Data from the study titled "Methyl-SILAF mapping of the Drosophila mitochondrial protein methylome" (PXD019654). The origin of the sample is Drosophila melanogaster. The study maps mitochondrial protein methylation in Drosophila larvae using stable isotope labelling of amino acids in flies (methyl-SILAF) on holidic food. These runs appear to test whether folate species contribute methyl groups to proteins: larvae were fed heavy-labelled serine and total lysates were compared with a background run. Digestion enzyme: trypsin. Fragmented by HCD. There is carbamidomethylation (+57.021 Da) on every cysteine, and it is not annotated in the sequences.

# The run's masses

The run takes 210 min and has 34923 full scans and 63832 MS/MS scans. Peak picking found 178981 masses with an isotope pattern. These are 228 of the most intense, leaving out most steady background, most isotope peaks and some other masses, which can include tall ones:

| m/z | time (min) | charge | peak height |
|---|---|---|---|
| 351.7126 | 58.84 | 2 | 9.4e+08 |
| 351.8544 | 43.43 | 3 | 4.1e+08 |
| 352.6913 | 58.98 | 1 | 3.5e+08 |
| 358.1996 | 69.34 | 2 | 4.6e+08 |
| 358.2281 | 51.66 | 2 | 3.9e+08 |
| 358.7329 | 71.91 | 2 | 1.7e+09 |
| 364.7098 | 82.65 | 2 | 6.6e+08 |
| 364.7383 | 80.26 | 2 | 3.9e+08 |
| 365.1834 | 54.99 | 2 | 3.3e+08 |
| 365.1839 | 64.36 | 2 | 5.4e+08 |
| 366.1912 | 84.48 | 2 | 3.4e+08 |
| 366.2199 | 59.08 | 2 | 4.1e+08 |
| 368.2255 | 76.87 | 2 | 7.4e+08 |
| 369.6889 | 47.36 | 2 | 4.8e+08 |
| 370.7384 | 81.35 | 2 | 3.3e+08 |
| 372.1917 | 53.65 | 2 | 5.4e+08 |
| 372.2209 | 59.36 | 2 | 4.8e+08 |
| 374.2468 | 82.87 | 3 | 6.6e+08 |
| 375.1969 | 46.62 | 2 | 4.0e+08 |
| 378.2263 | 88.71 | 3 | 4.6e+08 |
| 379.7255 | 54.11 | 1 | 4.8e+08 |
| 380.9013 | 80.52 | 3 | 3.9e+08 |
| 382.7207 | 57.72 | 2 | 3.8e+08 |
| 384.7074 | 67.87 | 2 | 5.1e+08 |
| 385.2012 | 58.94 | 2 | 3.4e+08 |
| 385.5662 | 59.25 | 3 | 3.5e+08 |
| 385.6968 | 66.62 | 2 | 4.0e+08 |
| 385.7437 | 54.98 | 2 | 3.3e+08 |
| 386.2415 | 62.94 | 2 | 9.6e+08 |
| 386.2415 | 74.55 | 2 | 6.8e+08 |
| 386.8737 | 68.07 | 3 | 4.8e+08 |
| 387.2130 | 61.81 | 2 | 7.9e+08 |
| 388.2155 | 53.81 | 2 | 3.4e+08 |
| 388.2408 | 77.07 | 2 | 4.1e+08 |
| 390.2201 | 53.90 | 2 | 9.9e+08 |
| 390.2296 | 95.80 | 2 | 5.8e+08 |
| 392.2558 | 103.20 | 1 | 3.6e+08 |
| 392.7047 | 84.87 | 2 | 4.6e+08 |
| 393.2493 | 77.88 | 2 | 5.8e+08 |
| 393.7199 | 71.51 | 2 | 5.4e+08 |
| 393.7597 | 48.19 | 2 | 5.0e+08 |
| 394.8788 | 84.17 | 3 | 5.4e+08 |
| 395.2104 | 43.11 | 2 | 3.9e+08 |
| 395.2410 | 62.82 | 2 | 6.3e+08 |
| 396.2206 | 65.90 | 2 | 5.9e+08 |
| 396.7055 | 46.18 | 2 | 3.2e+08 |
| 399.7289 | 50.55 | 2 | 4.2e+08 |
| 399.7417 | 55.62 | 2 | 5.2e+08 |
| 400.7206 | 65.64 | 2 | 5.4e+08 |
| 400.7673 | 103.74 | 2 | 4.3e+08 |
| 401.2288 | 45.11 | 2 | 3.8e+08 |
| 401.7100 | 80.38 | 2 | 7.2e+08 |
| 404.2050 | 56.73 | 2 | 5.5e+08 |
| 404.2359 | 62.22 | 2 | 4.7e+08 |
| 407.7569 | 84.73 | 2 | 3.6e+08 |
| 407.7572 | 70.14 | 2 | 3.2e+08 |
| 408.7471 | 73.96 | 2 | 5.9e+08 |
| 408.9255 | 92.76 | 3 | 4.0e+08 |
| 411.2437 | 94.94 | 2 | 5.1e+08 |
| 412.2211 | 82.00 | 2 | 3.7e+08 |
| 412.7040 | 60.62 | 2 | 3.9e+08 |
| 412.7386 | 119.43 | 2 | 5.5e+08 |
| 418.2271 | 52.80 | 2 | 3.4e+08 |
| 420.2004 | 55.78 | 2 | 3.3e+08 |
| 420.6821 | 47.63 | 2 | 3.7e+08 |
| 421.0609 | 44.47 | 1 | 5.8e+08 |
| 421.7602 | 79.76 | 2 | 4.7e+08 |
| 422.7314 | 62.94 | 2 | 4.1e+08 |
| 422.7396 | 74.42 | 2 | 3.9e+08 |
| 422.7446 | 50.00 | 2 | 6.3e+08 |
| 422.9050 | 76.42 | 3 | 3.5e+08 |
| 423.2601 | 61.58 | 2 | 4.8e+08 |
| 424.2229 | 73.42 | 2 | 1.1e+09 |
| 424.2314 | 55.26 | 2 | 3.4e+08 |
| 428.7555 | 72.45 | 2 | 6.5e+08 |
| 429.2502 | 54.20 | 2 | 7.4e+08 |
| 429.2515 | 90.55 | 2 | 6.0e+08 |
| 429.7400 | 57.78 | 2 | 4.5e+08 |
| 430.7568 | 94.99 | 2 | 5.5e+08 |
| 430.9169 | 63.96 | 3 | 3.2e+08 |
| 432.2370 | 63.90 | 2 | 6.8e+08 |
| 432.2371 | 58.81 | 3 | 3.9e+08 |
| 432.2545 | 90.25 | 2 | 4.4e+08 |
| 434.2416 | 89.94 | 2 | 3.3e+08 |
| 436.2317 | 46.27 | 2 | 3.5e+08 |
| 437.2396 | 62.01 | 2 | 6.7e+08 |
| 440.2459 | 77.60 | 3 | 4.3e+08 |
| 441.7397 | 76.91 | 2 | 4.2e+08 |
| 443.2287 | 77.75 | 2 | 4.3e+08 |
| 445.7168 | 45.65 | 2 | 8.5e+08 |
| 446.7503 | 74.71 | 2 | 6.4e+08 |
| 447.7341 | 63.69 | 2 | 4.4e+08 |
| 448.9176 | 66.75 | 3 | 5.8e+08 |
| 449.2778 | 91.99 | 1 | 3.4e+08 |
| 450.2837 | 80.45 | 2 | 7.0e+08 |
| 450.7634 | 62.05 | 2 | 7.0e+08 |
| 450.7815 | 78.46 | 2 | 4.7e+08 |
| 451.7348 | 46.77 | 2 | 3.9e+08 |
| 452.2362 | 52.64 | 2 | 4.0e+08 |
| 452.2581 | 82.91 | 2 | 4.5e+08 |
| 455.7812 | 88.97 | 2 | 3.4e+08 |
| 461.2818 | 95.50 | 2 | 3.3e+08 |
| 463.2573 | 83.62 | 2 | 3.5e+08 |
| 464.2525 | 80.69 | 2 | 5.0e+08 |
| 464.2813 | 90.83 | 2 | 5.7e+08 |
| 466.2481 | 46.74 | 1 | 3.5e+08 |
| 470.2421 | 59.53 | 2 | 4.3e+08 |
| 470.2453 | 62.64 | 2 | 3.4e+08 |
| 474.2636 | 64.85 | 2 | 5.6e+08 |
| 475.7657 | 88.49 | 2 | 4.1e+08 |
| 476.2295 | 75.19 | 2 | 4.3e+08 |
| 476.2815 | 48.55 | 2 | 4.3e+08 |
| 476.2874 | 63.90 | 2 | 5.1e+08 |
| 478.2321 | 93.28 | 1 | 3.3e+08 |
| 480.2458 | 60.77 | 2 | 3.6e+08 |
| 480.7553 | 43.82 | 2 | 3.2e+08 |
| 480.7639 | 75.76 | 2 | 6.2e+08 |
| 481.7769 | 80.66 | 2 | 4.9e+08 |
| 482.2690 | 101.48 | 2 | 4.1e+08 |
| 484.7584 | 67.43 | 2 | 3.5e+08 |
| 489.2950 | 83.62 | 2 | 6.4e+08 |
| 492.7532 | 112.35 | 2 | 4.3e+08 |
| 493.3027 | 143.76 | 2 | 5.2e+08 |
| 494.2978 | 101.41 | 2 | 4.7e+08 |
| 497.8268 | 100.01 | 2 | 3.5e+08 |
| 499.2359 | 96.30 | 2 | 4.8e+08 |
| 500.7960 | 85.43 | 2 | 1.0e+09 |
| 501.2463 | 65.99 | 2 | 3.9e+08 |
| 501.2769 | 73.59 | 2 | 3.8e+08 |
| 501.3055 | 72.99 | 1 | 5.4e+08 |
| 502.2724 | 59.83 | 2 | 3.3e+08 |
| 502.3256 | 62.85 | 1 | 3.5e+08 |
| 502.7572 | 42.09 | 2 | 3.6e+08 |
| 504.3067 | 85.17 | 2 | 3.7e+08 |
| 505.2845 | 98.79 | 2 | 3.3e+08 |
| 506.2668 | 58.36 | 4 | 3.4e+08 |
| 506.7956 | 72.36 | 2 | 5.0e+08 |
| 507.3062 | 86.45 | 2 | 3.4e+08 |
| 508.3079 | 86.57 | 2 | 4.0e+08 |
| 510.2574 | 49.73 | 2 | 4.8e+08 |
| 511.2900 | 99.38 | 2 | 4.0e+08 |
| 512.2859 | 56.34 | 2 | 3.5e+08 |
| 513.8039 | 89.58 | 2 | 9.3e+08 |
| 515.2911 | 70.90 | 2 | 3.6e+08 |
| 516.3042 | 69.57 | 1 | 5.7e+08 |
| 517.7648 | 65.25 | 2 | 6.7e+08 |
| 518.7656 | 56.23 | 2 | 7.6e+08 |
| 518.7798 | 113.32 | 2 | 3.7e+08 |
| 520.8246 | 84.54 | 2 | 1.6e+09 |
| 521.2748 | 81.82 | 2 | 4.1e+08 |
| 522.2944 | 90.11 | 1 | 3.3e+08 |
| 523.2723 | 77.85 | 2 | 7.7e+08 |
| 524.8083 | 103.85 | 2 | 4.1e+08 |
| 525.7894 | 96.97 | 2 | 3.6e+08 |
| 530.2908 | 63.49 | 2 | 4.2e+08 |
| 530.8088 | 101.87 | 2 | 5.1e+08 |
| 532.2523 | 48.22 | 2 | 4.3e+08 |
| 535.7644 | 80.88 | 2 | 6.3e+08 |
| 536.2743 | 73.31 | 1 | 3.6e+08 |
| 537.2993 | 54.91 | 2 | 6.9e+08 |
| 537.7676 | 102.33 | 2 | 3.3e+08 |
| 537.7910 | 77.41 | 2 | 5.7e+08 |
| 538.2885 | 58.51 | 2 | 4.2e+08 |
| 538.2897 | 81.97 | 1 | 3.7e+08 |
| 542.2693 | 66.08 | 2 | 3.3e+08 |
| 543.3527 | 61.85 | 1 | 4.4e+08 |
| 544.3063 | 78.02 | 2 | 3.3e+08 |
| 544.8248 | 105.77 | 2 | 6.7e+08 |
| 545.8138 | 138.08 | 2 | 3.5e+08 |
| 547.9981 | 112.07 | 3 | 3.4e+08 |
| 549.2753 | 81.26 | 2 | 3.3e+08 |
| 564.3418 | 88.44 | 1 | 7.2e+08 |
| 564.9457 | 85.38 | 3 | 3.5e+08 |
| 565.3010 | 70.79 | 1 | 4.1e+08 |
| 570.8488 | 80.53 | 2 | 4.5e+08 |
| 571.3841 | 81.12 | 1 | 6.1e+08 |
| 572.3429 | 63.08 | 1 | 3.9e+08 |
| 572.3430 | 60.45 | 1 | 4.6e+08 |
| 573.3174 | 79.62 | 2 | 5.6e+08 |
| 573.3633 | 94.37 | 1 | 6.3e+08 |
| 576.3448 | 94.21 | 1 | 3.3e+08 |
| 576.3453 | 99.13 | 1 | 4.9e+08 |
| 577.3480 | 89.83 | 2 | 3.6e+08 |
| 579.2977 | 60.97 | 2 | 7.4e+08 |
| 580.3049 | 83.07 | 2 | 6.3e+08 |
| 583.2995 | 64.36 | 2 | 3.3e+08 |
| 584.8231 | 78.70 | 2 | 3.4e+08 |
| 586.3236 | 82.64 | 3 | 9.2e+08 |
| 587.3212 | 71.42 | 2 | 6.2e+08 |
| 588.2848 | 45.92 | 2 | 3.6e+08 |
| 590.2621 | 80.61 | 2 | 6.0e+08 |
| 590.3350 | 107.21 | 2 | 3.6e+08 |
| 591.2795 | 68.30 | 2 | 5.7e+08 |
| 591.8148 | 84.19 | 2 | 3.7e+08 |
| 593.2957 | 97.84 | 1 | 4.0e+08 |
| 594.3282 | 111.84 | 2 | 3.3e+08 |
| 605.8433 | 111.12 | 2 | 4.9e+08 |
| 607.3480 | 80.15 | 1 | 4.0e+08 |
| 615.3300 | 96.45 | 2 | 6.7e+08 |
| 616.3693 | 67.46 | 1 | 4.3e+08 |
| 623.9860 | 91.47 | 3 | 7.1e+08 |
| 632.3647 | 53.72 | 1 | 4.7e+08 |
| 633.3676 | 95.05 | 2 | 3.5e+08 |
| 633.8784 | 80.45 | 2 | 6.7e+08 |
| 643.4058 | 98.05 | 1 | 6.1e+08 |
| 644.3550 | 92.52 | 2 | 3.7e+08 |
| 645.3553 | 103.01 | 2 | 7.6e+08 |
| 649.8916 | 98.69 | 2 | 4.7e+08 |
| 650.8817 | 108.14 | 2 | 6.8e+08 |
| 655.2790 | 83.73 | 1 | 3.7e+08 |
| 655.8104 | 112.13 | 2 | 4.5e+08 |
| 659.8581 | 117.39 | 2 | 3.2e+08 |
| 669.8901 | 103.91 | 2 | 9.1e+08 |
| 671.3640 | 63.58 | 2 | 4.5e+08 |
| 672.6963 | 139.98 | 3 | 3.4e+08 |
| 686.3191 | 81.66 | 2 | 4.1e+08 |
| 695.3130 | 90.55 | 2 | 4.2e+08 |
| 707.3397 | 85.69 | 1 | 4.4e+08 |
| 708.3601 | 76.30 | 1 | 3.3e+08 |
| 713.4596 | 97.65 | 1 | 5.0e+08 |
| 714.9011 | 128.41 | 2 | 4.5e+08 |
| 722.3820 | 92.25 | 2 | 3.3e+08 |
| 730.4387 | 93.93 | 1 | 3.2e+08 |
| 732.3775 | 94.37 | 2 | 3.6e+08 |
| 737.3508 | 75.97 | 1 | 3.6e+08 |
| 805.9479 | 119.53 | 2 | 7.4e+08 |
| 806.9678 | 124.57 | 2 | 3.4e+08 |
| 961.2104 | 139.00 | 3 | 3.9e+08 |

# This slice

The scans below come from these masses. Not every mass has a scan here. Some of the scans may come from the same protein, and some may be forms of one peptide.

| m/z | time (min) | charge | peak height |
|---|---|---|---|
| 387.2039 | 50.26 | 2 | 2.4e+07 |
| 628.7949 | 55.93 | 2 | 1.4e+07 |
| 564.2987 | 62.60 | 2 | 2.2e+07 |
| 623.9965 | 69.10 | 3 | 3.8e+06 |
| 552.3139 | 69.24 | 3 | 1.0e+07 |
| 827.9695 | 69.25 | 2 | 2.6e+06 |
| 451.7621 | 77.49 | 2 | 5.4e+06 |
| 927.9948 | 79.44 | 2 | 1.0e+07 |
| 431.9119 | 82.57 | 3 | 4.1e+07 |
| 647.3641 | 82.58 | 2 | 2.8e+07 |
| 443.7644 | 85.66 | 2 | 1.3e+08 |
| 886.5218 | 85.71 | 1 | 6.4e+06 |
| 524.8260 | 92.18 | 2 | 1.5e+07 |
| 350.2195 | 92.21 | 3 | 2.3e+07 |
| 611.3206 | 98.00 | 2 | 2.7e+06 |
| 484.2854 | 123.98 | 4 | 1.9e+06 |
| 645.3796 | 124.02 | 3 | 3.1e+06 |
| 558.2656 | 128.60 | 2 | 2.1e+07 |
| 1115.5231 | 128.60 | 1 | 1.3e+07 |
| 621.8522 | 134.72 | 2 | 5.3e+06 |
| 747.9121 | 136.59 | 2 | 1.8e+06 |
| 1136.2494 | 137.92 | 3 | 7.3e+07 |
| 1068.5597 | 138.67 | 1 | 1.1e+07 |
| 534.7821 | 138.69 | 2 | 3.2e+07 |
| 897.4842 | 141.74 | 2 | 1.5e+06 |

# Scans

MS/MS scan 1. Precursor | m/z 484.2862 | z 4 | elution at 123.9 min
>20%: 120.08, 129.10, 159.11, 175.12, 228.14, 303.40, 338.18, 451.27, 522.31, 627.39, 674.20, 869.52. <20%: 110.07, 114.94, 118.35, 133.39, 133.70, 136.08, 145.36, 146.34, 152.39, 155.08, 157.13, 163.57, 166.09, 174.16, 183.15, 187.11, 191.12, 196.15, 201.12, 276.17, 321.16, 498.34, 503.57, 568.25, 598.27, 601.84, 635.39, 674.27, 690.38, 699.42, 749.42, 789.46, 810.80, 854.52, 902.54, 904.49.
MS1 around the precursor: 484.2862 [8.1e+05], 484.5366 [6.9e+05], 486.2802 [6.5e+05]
Matched peaks: y(1) at 175.12 | y(2) at 338.18 | y(3) at 451.27 | y(4) at 522.31 | y(5) at 635.39 | y(7) at 789.46 | y(8) at 904.49 | b(2) at 187.11 | b(6) at 690.38 | b(8) at 902.54 | b(11)^2+ at 601.84 | y(2)-NH3 at 321.16 | a(2) at 159.11 | int(GP) at 155.08 | int(FK) at 276.17 | imm. F at 120.08 | imm. Y at 136.08
Top candidate: SVFKDLIVKDGPLALYR
Confidence in the match: high
Not ruled out: none found
Source protein: Congested-like trachea protein (colt, Q9VQG4)

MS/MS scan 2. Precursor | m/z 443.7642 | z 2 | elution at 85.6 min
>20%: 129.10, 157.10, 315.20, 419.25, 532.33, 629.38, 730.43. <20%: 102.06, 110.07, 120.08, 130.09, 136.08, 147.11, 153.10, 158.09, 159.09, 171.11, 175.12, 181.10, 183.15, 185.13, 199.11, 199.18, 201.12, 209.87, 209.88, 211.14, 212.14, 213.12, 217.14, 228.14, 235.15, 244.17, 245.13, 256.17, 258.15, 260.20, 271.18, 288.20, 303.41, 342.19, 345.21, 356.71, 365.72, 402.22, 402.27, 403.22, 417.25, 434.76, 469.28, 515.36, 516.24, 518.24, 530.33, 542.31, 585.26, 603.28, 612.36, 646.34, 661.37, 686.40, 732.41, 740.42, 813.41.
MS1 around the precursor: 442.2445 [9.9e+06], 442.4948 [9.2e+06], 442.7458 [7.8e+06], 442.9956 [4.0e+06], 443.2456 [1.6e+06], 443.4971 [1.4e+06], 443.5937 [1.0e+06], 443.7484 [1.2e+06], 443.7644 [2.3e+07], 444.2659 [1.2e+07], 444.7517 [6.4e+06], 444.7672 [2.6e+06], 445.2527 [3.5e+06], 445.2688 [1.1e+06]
Matched peaks: y(1) at 175.12 | y(2) at 288.20 | y(3) at 419.25 | y(4) at 532.33 | y(5) at 629.38 | y(5)^2+ at 315.20 | y(6) at 730.43 | y(6)^2+ at 365.72 | b(2) at 157.10 | b(3) at 258.15 | y(1)-NH3 at 158.09 | y(2)-NH3 at 271.18 | y(3)-NH3 at 402.22 | y(5)-NH3 at 612.36 | y(6)-H2O^2+ at 356.71 | a(2) at 129.10 | precursor-H2O^2+ at 434.76 | int(TP-CO) at 171.11 | int(TP-H2O) at 181.10 | int(PI-CO) at 183.15 | int(TP) at 199.11 | int(VT) at 201.12 | int(PI) at 211.14 | int(IM-CO) at 217.14 | int(IM) at 245.13 | int(PIM) at 342.19
Top candidate: GVTPIMLR
Confidence in the match: high
Not ruled out: none found
Source protein: Congested-like trachea protein (colt, Q9VQG4)

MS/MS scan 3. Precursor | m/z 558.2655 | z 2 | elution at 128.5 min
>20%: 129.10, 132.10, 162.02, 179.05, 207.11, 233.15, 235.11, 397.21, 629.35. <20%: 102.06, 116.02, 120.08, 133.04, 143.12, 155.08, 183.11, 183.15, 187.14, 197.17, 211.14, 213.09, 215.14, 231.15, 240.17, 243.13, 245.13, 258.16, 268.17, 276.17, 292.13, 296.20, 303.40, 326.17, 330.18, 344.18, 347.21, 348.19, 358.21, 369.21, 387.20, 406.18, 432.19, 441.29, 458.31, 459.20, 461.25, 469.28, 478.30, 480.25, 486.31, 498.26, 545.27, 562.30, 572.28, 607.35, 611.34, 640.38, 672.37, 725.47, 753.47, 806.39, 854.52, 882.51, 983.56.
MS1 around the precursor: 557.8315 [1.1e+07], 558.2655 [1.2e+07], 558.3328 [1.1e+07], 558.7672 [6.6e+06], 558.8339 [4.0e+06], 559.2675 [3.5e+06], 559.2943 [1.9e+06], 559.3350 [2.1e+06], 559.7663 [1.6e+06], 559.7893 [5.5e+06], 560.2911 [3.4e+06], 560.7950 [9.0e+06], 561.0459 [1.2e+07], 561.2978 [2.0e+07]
Matched peaks: y(1) at 179.05 | y(2) at 292.13 | y(4) at 406.18 | b(2) at 235.11 | b(3) at 348.19 | b(3)-H2O at 330.18 | b(6)-H2O at 545.27 | b(9)-H2O at 806.39 | a(2) at 207.11 | imm. F at 120.08 | imm. C(cam) at 133.04
Top candidate: SFLTGGFGGIC
Confidence in the match: high
Not ruled out: none found
Source protein: Congested-like trachea protein (colt, Q9VQG4)

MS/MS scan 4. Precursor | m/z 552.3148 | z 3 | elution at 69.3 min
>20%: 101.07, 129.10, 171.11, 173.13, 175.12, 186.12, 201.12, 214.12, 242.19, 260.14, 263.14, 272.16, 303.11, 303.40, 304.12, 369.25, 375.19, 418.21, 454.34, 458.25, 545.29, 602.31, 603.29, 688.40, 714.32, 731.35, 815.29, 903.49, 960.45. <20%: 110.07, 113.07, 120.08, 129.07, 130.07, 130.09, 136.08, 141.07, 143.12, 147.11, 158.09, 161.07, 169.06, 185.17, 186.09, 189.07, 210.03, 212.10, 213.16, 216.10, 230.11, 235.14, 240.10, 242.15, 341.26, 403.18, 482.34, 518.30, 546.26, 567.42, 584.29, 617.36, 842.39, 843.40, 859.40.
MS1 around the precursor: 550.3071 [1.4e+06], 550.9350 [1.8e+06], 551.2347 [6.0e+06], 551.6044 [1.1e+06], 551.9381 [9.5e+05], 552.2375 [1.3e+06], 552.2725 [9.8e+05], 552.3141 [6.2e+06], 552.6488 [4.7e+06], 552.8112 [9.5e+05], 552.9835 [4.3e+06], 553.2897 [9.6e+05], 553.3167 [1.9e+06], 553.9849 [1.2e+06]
Matched peaks: y(1) at 175.12 | y(4) at 418.21 | y(5) at 546.26 | y(6) at 603.29 | y(7) at 731.35 | y(8) at 859.40 | y(9) at 960.45 | b(2) at 242.19 | b(3) at 341.26 | b(4) at 454.34 | b(5) at 567.42 | y(1)-NH3 at 158.09 | y(7)-NH3 at 714.32 | imm. Q at 101.07
Top candidate: IKVLLQTQQGQGGER
Confidence in the match: high
Not ruled out: none found
Source protein: Congested-like trachea protein (colt, Q9VQG4)

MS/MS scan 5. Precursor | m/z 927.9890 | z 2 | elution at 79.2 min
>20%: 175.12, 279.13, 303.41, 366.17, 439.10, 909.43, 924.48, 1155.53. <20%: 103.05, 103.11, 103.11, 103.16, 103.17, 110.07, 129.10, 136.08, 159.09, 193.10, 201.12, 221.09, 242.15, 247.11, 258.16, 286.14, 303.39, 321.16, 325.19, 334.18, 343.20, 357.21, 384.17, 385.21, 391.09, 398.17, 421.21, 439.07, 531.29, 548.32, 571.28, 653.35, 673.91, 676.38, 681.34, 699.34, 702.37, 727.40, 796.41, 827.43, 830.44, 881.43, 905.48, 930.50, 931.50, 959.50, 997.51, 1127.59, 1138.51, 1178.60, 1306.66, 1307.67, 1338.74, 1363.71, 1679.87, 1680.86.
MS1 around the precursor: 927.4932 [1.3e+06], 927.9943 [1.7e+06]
Matched peaks: y(1) at 175.12 | y(4) at 548.32 | y(5) at 676.38 | y(8) at 959.50 | y(10) at 1127.59 | b(2) at 242.15 | b(3) at 343.20 | b(6) at 727.40 | b(11) at 1178.60 | b(12) at 1306.66 | b(13)^2+ at 702.37 | b(15) at 1679.87 | y(2)-NH3 at 321.16 | y(4)-NH3 at 531.29 | y(12)-NH3 at 1363.71 | b(3)-H2O at 325.19 | imm. Y at 136.08 | b(12) 13C at 1307.67 | b(15) 13C at 1680.86
Top candidate: LQTMPRPAPGEQPLYR isolated at M+1
Confidence in the match: high
Not ruled out: none found
Source protein: Congested-like trachea protein (colt, Q9VQG4)

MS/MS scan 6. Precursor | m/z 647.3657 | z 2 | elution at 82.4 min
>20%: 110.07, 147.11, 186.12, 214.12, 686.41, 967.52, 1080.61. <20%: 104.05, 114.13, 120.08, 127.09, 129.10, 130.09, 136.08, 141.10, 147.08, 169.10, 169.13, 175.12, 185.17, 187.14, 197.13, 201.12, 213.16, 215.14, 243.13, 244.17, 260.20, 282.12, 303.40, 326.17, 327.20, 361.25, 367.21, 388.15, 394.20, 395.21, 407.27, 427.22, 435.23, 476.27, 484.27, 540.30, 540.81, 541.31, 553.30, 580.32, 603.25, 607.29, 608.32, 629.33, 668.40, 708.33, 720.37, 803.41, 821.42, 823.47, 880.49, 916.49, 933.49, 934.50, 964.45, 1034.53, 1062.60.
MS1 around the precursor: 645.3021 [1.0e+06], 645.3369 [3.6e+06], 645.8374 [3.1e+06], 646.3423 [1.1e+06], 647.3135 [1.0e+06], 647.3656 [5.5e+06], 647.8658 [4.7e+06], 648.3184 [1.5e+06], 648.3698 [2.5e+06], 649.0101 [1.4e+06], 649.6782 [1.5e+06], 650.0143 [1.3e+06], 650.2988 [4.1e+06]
Matched peaks: y(1) at 147.11 | y(2) at 260.20 | y(3) at 361.25 | y(4) at 476.27 | y(6) at 686.41 | y(7) at 823.47 | y(8) at 880.49 | y(9) at 967.52 | y(9)^2+ at 484.27 | y(10) at 1080.61 | y(10)^2+ at 540.81 | b(2) at 214.12 | b(3) at 327.20 | b(6) at 608.32 | b(9) at 933.49 | b(10) at 1034.53 | y(1)-H2O at 129.10 | y(1)-NH3 at 130.09 | y(6)-H2O at 668.40 | y(10)-H2O at 1062.60 | a(2) at 186.12 | a(6) at 580.32 | int(VL-CO) at 185.17 | int(TI-CO) at 187.14 | int(TI-H2O) at 197.13 | int(LS) at 201.12 | int(VL) at 213.16 | int(TI) at 215.14 | int(SGH) at 282.12 | int(PLD) at 326.17 | int(LSGH) at 395.21 | int(PLDT) at 427.22 | int(PLDTI) at 540.30 | imm. H at 110.07 | y(10)^2+ 13C at 541.31
Top candidate: NVLSGHPLDTIK
Confidence in the match: high
Not ruled out: none found
Source protein: Congested-like trachea protein (colt, Q9VQG4)

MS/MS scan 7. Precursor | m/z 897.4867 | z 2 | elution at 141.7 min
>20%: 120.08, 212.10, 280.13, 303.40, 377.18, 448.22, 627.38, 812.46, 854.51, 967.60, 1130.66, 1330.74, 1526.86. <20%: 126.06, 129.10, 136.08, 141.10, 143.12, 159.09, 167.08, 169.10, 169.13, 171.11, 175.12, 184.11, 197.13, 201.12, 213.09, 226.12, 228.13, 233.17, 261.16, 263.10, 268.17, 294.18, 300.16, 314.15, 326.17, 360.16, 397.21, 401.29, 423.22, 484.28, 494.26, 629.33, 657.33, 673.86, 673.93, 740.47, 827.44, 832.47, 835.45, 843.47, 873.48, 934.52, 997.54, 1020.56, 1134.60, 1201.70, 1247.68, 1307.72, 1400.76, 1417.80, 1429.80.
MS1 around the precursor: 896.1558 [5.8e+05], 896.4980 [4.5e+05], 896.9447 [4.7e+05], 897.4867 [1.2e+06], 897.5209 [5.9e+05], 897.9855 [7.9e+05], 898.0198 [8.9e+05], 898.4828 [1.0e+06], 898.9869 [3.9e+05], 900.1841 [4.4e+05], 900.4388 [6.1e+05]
Matched peaks: y(2) at 280.13 | y(3) at 377.18 | y(4) at 448.22 | b(2) at 171.11 | b(3) at 300.16 | b(5) at 484.28 | b(8) at 873.48 | b(9) at 1020.56 | b(10) at 1134.60 | b(11) at 1247.68 | b(13) at 1417.80 | y(2)-NH3 at 263.10 | y(3)-NH3 at 360.16 | b(13)-NH3 at 1400.76 | a(2) at 143.12 | int(VAP) at 268.17 | imm. F at 120.08
Top candidate: GIELANKFFNIVAPNF
Confidence in the match: high
Not ruled out: none found
Source protein: Congested-like trachea protein (colt, Q9VQG4)

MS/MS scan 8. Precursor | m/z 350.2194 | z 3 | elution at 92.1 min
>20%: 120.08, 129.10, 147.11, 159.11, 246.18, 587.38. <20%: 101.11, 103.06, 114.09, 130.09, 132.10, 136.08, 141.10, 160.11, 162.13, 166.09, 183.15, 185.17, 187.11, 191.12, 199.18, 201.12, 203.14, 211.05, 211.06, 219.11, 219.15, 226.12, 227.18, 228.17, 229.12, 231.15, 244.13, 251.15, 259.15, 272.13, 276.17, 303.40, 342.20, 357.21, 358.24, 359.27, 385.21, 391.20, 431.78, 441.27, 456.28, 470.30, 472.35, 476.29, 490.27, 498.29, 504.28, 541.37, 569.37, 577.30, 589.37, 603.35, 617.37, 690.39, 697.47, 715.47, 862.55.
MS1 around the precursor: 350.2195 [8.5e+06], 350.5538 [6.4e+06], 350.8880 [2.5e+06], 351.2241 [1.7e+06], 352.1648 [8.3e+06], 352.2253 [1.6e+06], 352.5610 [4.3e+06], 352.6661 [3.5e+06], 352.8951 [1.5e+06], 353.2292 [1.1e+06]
Matched peaks: y(1) at 147.11 | y(2) at 246.18 | y(3) at 359.27 | y(4) at 472.35 | y(5) at 587.38 | y(6) at 715.47 | y(6)^2+ at 358.24 | y(7) at 862.55 | y(7)^2+ at 431.78 | b(2) at 187.11 | b(5) at 577.30 | b(6) at 690.39 | y(1)-H2O at 129.10 | y(1)-NH3 at 130.09 | y(2)-H2O at 228.17 | y(5)-H2O at 569.37 | y(6)-H2O at 697.47 | a(2) at 159.11 | int(LI-CO) at 199.18 | int(DL-CO) at 201.12 | int(LI) at 227.18 | int(DL) at 229.12 | int(KD) at 244.13 | int(FK) at 276.17 | int(DLI) at 342.20 | int(KDL) at 357.21 | int(FKD) at 391.20 | int(DLIV) at 441.27 | int(KDLI) at 470.30 | int(VFKD) at 490.27 | int(FKDL) at 504.28 | imm. K at 101.11 | imm. F at 120.08
Top candidate: SVFKDLIVK
Confidence in the match: high
Not ruled out: none found
Source protein: Congested-like trachea protein (colt, Q9VQG4)

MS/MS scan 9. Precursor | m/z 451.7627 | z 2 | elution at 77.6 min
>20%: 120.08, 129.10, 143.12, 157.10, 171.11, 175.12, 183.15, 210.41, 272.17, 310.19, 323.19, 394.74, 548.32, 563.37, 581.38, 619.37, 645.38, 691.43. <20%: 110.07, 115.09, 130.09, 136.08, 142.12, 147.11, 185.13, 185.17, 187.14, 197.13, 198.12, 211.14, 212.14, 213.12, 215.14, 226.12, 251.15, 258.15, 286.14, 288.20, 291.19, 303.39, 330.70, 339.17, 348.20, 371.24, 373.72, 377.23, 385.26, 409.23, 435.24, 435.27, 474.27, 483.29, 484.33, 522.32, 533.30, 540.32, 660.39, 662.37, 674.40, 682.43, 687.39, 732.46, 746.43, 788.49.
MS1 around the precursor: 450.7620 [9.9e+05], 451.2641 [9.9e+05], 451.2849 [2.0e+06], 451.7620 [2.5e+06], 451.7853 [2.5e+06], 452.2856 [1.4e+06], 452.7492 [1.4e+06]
Relative to scan 2, the neutral mass is about 16.00 Da heavier. Recurring here: that scan's b(2), b(3), y(1) and y(2). Moved by the same mass, divided by the ion's charge: scan 2's y(3) to 435.24, y(4) to 548.32, y(5) to 645.38, y(5)^2+ to 323.19, y(6) to 746.43.
Matched peaks: y(1) at 175.12 | y(2) at 288.20 | y(3) at 435.24 | y(4) at 548.32 | y(5) at 645.38 | y(5)^2+ at 323.19 | y(6) at 746.43 | y(6)^2+ at 373.72 | b(2) at 157.10 | b(3) at 258.15 | y(3)-CH4SO at 371.24 | y(4)-CH4SO at 484.33 | y(5)-CH4SO at 581.38 | y(5)-CH4SO^2+ at 291.19 | y(6)-CH4SO at 682.43 | a(2) at 129.10
Top candidate: GVTPIM(ox)LR
Confidence in the match: high
Not ruled out: none found
Source protein: Congested-like trachea protein (colt, Q9VQG4)

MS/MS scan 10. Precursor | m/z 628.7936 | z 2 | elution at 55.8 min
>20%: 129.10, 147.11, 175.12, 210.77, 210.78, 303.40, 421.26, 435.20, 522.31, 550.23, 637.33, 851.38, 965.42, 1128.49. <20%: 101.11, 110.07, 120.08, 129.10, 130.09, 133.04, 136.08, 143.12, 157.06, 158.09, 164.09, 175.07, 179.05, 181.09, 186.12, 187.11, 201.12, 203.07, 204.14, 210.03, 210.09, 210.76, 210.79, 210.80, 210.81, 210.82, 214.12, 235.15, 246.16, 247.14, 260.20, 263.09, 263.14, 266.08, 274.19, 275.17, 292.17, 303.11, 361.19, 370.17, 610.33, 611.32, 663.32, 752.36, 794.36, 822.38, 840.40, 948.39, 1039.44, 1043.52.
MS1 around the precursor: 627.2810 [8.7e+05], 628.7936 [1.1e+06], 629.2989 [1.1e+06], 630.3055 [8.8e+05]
Matched peaks: y(1) at 147.11 | y(2) at 204.14 | y(3) at 275.17 | y(4) at 435.20 | y(5) at 550.23 | y(6) at 663.32 | y(7) at 794.36 | y(8) at 851.38 | y(9) at 965.42 | y(10) at 1128.49 | b(2) at 292.17 | b(7) at 822.38 | y(1)-H2O at 129.10 | y(1)-NH3 at 130.09 | y(2)-H2O at 186.12 | y(2)-NH3 at 187.11 | y(9)-NH3 at 948.39 | a(1) at 101.11 | int(NGM) at 303.11 | imm. C(cam) at 133.04 | imm. Y at 136.08
Top candidate: KYNGMIDCAGK
Confidence in the match: high
Not ruled out: none found
Source protein: Congested-like trachea protein (colt, Q9VQG4)

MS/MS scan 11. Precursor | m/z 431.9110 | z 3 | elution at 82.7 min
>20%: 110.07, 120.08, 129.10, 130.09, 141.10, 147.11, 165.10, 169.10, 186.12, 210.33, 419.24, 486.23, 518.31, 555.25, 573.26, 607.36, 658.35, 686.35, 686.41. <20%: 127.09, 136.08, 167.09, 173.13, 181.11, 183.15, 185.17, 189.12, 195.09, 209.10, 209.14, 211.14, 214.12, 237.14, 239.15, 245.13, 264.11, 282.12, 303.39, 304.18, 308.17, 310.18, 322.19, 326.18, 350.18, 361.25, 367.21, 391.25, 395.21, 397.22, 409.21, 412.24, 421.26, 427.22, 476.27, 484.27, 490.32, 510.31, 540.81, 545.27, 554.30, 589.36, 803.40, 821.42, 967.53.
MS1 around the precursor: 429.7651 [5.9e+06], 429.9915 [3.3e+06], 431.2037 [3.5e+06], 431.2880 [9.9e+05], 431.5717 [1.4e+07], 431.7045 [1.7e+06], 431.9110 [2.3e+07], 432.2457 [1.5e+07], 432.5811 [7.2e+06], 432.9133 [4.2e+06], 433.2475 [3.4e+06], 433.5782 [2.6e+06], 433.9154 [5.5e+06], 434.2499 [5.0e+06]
Same neutral mass as scan 6, at another charge and at about the same time. Shared peaks include scan 6's b(2), y(1), y(3), y(4), y(6), y(9), y(9)^2+ and y(10)^2+.
Matched peaks: y(1) at 147.11 | y(3) at 361.25 | y(4) at 476.27 | y(5) at 589.36 | y(6) at 686.41 | y(7)^2+ at 412.24 | y(9) at 967.53 | y(9)^2+ at 484.27 | y(10)^2+ at 540.81 | b(2) at 214.12 | y(1)-H2O at 129.10 | y(1)-NH3 at 130.09 | b(3)-NH3 at 310.18 | a(2) at 186.12 | int(SGH-H2O) at 264.11 | int(SGH) at 282.12 | int(LSGH) at 395.21 | int(PLDT) at 427.22 | imm. H at 110.07
Top candidate: NVLSGHPLDTIK
Confidence in the match: high
Not ruled out: none found
Source protein: Congested-like trachea protein (colt, Q9VQG4)

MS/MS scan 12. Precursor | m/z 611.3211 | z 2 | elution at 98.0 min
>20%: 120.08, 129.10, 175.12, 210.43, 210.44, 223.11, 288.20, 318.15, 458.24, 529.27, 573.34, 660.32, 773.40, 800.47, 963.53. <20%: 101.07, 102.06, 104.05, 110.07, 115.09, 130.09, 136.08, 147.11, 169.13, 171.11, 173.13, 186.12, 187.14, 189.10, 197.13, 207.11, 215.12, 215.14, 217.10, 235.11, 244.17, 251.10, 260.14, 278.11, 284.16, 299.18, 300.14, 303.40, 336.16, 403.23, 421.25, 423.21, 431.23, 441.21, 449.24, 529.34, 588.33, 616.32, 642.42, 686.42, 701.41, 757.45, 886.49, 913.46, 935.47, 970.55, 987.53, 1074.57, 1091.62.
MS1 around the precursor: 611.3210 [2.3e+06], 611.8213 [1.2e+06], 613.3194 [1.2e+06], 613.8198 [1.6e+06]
Matched peaks: y(1) at 175.12 | y(4) at 458.24 | y(5) at 529.27 | y(6) at 660.32 | y(7) at 773.40 | y(8) at 886.49 | y(9) at 987.53 | y(10) at 1074.57 | b(2) at 235.11 | b(3) at 336.16 | b(4) at 449.24 | y(4)-NH3 at 441.21 | b(2)-H2O at 217.10 | b(3)-H2O at 318.15 | b(4)-H2O at 431.23 | a(2) at 207.11 | a(4) at 421.25 | imm. E at 102.06 | imm. M at 104.05 | imm. F at 120.08
Top candidate: FSTLIMAPGER
Confidence in the match: high
Not ruled out: none found
Source protein: Congested-like trachea protein (colt, Q9VQG4)

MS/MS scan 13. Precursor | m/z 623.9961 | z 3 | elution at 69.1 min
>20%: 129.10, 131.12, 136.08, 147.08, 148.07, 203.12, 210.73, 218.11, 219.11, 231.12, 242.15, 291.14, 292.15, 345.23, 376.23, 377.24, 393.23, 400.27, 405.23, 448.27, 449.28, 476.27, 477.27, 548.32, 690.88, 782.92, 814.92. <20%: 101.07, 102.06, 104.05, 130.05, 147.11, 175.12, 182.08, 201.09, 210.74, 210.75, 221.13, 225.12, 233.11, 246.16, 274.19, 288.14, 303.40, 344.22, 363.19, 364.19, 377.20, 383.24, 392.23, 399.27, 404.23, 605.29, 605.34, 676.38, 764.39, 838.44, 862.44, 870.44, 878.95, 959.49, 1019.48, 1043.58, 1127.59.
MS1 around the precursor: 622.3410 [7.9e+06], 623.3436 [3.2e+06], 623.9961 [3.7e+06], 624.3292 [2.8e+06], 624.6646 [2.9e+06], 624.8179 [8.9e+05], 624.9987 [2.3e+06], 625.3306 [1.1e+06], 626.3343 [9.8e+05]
Matched peaks: y(1) at 175.12 | y(4) at 548.32 | y(5) at 676.38 | y(7) at 862.44 | y(10) at 1127.59 | y(12)^2+ at 690.88 | y(13)^2+ at 764.39 | y(14)^2+ at 814.92 | y(15)^2+ at 878.95 | b(2) at 242.15 | y(14)-CH4SO^2+ at 782.92 | y(15)-NH3^2+ at 870.44 | b(2)-NH3 at 225.12 | imm. Q at 101.07 | imm. E at 102.06 | imm. M at 104.05 | imm. Y at 136.08
Top candidate: LQTM(ox)PRPAPGEQPLYR
Confidence in the match: high
Not ruled out: none found
Source protein: Congested-like trachea protein (colt, Q9VQG4)

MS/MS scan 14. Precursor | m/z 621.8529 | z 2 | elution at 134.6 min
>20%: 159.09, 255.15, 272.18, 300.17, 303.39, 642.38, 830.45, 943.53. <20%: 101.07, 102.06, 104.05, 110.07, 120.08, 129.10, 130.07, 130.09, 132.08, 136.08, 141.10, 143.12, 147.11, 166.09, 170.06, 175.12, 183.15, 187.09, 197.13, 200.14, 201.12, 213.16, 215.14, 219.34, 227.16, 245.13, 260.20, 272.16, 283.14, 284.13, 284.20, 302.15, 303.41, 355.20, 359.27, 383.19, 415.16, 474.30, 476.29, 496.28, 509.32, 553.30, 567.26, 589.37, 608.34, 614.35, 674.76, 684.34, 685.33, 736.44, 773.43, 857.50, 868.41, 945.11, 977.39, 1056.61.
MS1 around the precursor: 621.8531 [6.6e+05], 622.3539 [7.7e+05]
Matched peaks: y(1) at 147.11 | y(2) at 260.20 | y(3) at 359.27 | y(4) at 474.30 | y(6) at 642.38 | y(7) at 773.43 | y(8) at 830.45 | y(9) at 943.53 | y(10) at 1056.61 | b(2) at 300.17 | y(1)-H2O at 129.10 | y(1)-NH3 at 130.09 | a(2) at 272.18 | int(VL) at 213.16 | int(PAD) at 284.13 | int(ILG) at 284.20 | int(LGM) at 302.15 | int(PADV) at 383.19 | int(MPAD) at 415.16 | int(PADVL) at 496.28 | imm. M at 104.05 | imm. W at 159.09
Top candidate: WILGMPADVLK
Confidence in the match: high
Not ruled out: none found
Source protein: Congested-like trachea protein (colt, Q9VQG4)

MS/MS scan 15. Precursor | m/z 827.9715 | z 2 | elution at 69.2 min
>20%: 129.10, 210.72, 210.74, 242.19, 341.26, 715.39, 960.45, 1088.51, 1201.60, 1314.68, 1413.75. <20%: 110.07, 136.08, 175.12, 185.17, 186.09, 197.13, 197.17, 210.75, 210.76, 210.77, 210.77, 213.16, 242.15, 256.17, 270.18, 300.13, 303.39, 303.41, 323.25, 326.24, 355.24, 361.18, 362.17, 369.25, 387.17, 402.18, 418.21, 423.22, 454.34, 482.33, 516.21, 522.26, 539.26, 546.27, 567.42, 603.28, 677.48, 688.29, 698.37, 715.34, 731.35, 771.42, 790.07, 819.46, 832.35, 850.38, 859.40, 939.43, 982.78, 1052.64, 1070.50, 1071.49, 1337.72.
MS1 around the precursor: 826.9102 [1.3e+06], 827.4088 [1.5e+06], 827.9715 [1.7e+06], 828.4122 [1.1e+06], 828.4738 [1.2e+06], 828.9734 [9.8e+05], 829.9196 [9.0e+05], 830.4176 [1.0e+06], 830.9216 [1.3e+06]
Same neutral mass as scan 4, in a different charge state and at about the same time. The peaks in common include scan 4's b(5), y(1), y(4), y(5), y(6), y(7), y(8) and y(9).
Matched peaks: y(1) at 175.12 | y(3) at 361.18 | y(4) at 418.21 | y(5) at 546.27 | y(6) at 603.28 | y(7) at 731.35 | y(8) at 859.40 | y(9) at 960.45 | y(10) at 1088.51 | y(11) at 1201.60 | y(12) at 1314.68 | y(13) at 1413.75 | y(14)^2+ at 771.42 | b(2) at 242.19 | b(3) at 341.26 | b(4) at 454.34 | b(5) at 567.42 | b(9) at 1052.64 | y(10)-H2O at 1070.50 | y(10)-NH3 at 1071.49 | y(13)-H2O^2+ at 698.37 | b(3)-H2O at 323.25 | b(6)-H2O at 677.48 | precursor-NH3^2+ at 819.46 | int(VL-CO) at 185.17 | int(QG) at 186.09 | int(VL) at 213.16 | int(LQ) at 242.15 | int(GQGG) at 300.13 | int(VLL) at 326.24 | int(LLQ) at 355.24
Top candidate: IKVLLQTQQGQGGER
Confidence in the match: high
Not ruled out: none found
Source protein: Congested-like trachea protein (colt, Q9VQG4)

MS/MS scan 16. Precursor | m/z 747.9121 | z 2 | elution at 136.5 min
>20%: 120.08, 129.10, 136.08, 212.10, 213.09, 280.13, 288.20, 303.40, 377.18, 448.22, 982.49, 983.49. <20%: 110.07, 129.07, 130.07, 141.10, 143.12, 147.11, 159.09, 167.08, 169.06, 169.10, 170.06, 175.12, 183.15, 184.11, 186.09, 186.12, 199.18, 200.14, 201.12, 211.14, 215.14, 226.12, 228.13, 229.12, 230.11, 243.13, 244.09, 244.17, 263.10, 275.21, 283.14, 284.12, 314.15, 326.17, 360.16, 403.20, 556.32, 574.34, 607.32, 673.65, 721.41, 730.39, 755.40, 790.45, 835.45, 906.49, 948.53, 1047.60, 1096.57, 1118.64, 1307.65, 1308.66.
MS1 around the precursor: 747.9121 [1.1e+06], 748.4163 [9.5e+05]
Relative to scan 7, the neutral mass is about 299.15 Da lighter. Shared peaks include scan 7's y(2), y(3) and y(4). Moved by the same mass: scan 7's b(8) to 574.34 (b(5) here), b(9) to 721.41 (b(6) here), b(10) to 835.45 (b(7) here), b(11) to 948.53 (b(8) here), b(13) to 1118.64 (b(10) here).
Matched peaks: y(2) at 280.13 | y(3) at 377.18 | y(4) at 448.22 | b(5) at 574.34 | b(6) at 721.41 | b(7) at 835.45 | b(8) at 948.53 | b(9) at 1047.60 | b(10) at 1118.64 | y(2)-NH3 at 263.10 | y(3)-NH3 at 360.16 | b(5)-H2O at 556.32 | int(APN) at 283.14 | imm. F at 120.08
Top candidate: LANKFFNIVAPNF
Confidence in the match: high
Not ruled out: none found
Source protein: Congested-like trachea protein (colt, Q9VQG4)

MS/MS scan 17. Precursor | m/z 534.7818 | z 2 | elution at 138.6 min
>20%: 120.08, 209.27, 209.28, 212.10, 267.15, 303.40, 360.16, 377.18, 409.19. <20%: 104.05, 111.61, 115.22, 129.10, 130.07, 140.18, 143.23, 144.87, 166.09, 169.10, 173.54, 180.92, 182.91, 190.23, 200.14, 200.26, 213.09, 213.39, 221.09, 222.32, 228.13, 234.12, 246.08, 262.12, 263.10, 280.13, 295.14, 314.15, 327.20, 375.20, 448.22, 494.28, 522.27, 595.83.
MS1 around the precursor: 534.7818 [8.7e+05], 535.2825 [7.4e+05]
Relative to scan 16, this peptide measures about 426.26 Da lighter. Recurring here: that scan's y(2), y(3) and y(4). Moved by the same mass: scan 16's b(6) to 295.14 (b(2) here), b(7) to 409.19 (b(3) here), b(8) to 522.27 (b(4) here).
Matched peaks: y(1) at 166.09 | y(2) at 280.13 | y(3) at 377.18 | y(4) at 448.22 | b(2) at 295.14 | b(3) at 409.19 | b(4) at 522.27 | y(2)-H2O at 262.12 | y(2)-NH3 at 263.10 | y(3)-NH3 at 360.16 | a(2) at 267.15 | a(4) at 494.28 | int(AP) at 169.10 | int(NI-CO) at 200.14 | int(PN) at 212.10 | int(NI) at 228.13 | int(NIV) at 327.20 | int(FNI) at 375.20 | imm. F at 120.08
Top candidate: FFNIVAPNF
Confidence in the match: high
Not ruled out: none found
Source protein: Congested-like trachea protein (colt, Q9VQG4)

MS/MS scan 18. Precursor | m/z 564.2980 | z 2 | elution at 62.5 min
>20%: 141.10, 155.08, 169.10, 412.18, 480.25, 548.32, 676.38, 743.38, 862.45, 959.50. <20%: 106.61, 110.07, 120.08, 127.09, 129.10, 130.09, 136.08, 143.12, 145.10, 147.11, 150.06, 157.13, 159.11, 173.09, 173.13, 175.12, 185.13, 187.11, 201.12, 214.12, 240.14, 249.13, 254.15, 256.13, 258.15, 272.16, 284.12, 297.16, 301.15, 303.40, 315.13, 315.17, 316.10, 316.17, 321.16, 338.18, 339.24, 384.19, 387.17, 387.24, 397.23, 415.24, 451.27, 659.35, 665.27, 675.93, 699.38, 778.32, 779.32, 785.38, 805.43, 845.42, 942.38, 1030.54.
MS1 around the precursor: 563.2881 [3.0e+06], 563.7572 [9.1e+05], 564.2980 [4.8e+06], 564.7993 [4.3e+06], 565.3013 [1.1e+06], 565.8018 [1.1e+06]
Against scan 13, this peptide measures about 742.39 Da lighter. The peaks in common include scan 13's y(1), y(4), y(5) and y(7).
Matched peaks: y(1) at 175.12 | y(2) at 338.18 | y(3) at 451.27 | y(4) at 548.32 | y(5) at 676.38 | y(6) at 805.43 | y(7) at 862.45 | y(8) at 959.50 | y(8)^2+ at 480.25 | y(9) at 1030.54 | b(2) at 169.10 | y(2)-NH3 at 321.16 | y(5)-NH3 at 659.35 | y(7)-NH3 at 845.42 | a(2) at 141.10 | int(PG-CO) at 127.09 | int(PG) at 155.08 | int(PGE) at 284.12 | int(GEQ) at 315.13 | int(PGEQ) at 412.18 | imm. Y at 136.08
Top candidate: PAPGEQPLYR
Confidence in the match: high
Not ruled out: none found
Source protein: Congested-like trachea protein (colt, Q9VQG4)

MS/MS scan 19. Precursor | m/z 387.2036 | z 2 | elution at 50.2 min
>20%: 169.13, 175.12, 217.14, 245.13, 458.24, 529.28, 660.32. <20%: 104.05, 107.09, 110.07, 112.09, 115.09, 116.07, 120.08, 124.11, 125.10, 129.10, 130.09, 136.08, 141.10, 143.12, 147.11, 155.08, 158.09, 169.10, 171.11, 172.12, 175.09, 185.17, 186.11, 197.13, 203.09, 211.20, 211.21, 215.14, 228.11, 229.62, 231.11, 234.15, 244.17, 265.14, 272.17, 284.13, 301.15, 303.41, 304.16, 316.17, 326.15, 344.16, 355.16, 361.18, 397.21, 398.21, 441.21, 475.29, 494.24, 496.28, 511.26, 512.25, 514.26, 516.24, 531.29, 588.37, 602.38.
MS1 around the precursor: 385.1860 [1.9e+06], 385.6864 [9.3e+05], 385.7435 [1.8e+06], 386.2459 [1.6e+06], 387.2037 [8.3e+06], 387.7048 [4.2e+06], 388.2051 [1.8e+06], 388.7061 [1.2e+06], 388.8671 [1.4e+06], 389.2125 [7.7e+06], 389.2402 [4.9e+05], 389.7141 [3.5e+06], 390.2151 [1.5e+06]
Against scan 12, this peptide measures about 448.24 Da lighter. Shared peaks include scan 12's y(1), y(4), y(5) and y(6).
Matched peaks: y(1) at 175.12 | y(2) at 304.16 | y(3) at 361.18 | y(4) at 458.24 | y(4)^2+ at 229.62 | y(5) at 529.28 | y(5)^2+ at 265.14 | y(6) at 660.32 | b(2) at 245.13 | b(3) at 316.17 | y(1)-NH3 at 158.09 | y(3)-NH3 at 344.16 | y(4)-NH3 at 441.21 | y(5)-H2O at 511.26 | y(5)-NH3 at 512.25 | a(2) at 217.14 | int(AP-CO) at 141.10 | int(PG) at 155.08 | int(AP) at 169.10 | int(MA-CO) at 175.09 | int(MA) at 203.09 | int(PGE) at 284.13 | int(APGE) at 355.16 | imm. M at 104.05 | imm. R-NH3 at 112.09
Top candidate: IMAPGER
Confidence in the match: high
Not ruled out: none found
Source protein: Congested-like trachea protein (colt, Q9VQG4)

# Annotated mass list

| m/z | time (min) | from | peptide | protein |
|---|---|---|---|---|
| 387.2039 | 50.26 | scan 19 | IMAPGER | colt |
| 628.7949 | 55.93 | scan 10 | KYNGMIDCAGK | colt |
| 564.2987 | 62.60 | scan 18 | PAPGEQPLYR | colt |
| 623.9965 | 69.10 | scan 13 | LQTM(ox)PRPAPGEQPLYR | colt |
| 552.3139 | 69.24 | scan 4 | IKVLLQTQQGQGGER | colt |
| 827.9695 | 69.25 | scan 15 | IKVLLQTQQGQGGER | colt |
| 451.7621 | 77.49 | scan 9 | GVTPIM(ox)LR | colt |
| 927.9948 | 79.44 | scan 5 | LQTMPRPAPGEQPLYR isolated at M+1 | colt |
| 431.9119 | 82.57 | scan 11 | NVLSGHPLDTIK | colt |
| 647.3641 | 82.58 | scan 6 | NVLSGHPLDTIK | colt |
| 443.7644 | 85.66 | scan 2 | GVTPIMLR | colt |
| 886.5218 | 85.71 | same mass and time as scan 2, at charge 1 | GVTPIMLR | colt |
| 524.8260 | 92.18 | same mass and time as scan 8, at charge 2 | SVFKDLIVK | colt |
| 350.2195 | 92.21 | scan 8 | SVFKDLIVK | colt |
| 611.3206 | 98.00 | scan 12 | FSTLIMAPGER | colt |
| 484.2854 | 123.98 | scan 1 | SVFKDLIVKDGPLALYR | colt |
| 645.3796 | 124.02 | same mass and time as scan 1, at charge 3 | SVFKDLIVKDGPLALYR | colt |
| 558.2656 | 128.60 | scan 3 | SFLTGGFGGIC | colt |
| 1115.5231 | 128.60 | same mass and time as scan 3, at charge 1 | SFLTGGFGGIC | colt |
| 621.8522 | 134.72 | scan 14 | WILGMPADVLK | colt |
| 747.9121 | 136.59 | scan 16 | LANKFFNIVAPNF | colt |
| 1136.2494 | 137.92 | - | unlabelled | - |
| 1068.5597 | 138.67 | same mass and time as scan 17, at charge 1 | FFNIVAPNF | colt |
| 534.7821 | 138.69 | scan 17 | FFNIVAPNF | colt |
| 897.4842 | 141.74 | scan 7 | GIELANKFFNIVAPNF | colt |

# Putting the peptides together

- Scans 1, 2, 3, 4, 5, 6, 7, 8, 9, 10, 11, 12, 13, 14, 15, 16, 17, 18 and 19: 15 peptides of Congested-like trachea protein (colt, Q9VQG4). These scans cover residues 18-40, 43-58, 128-164, 229-239, 256-280 and 291-306 of its 306 residues.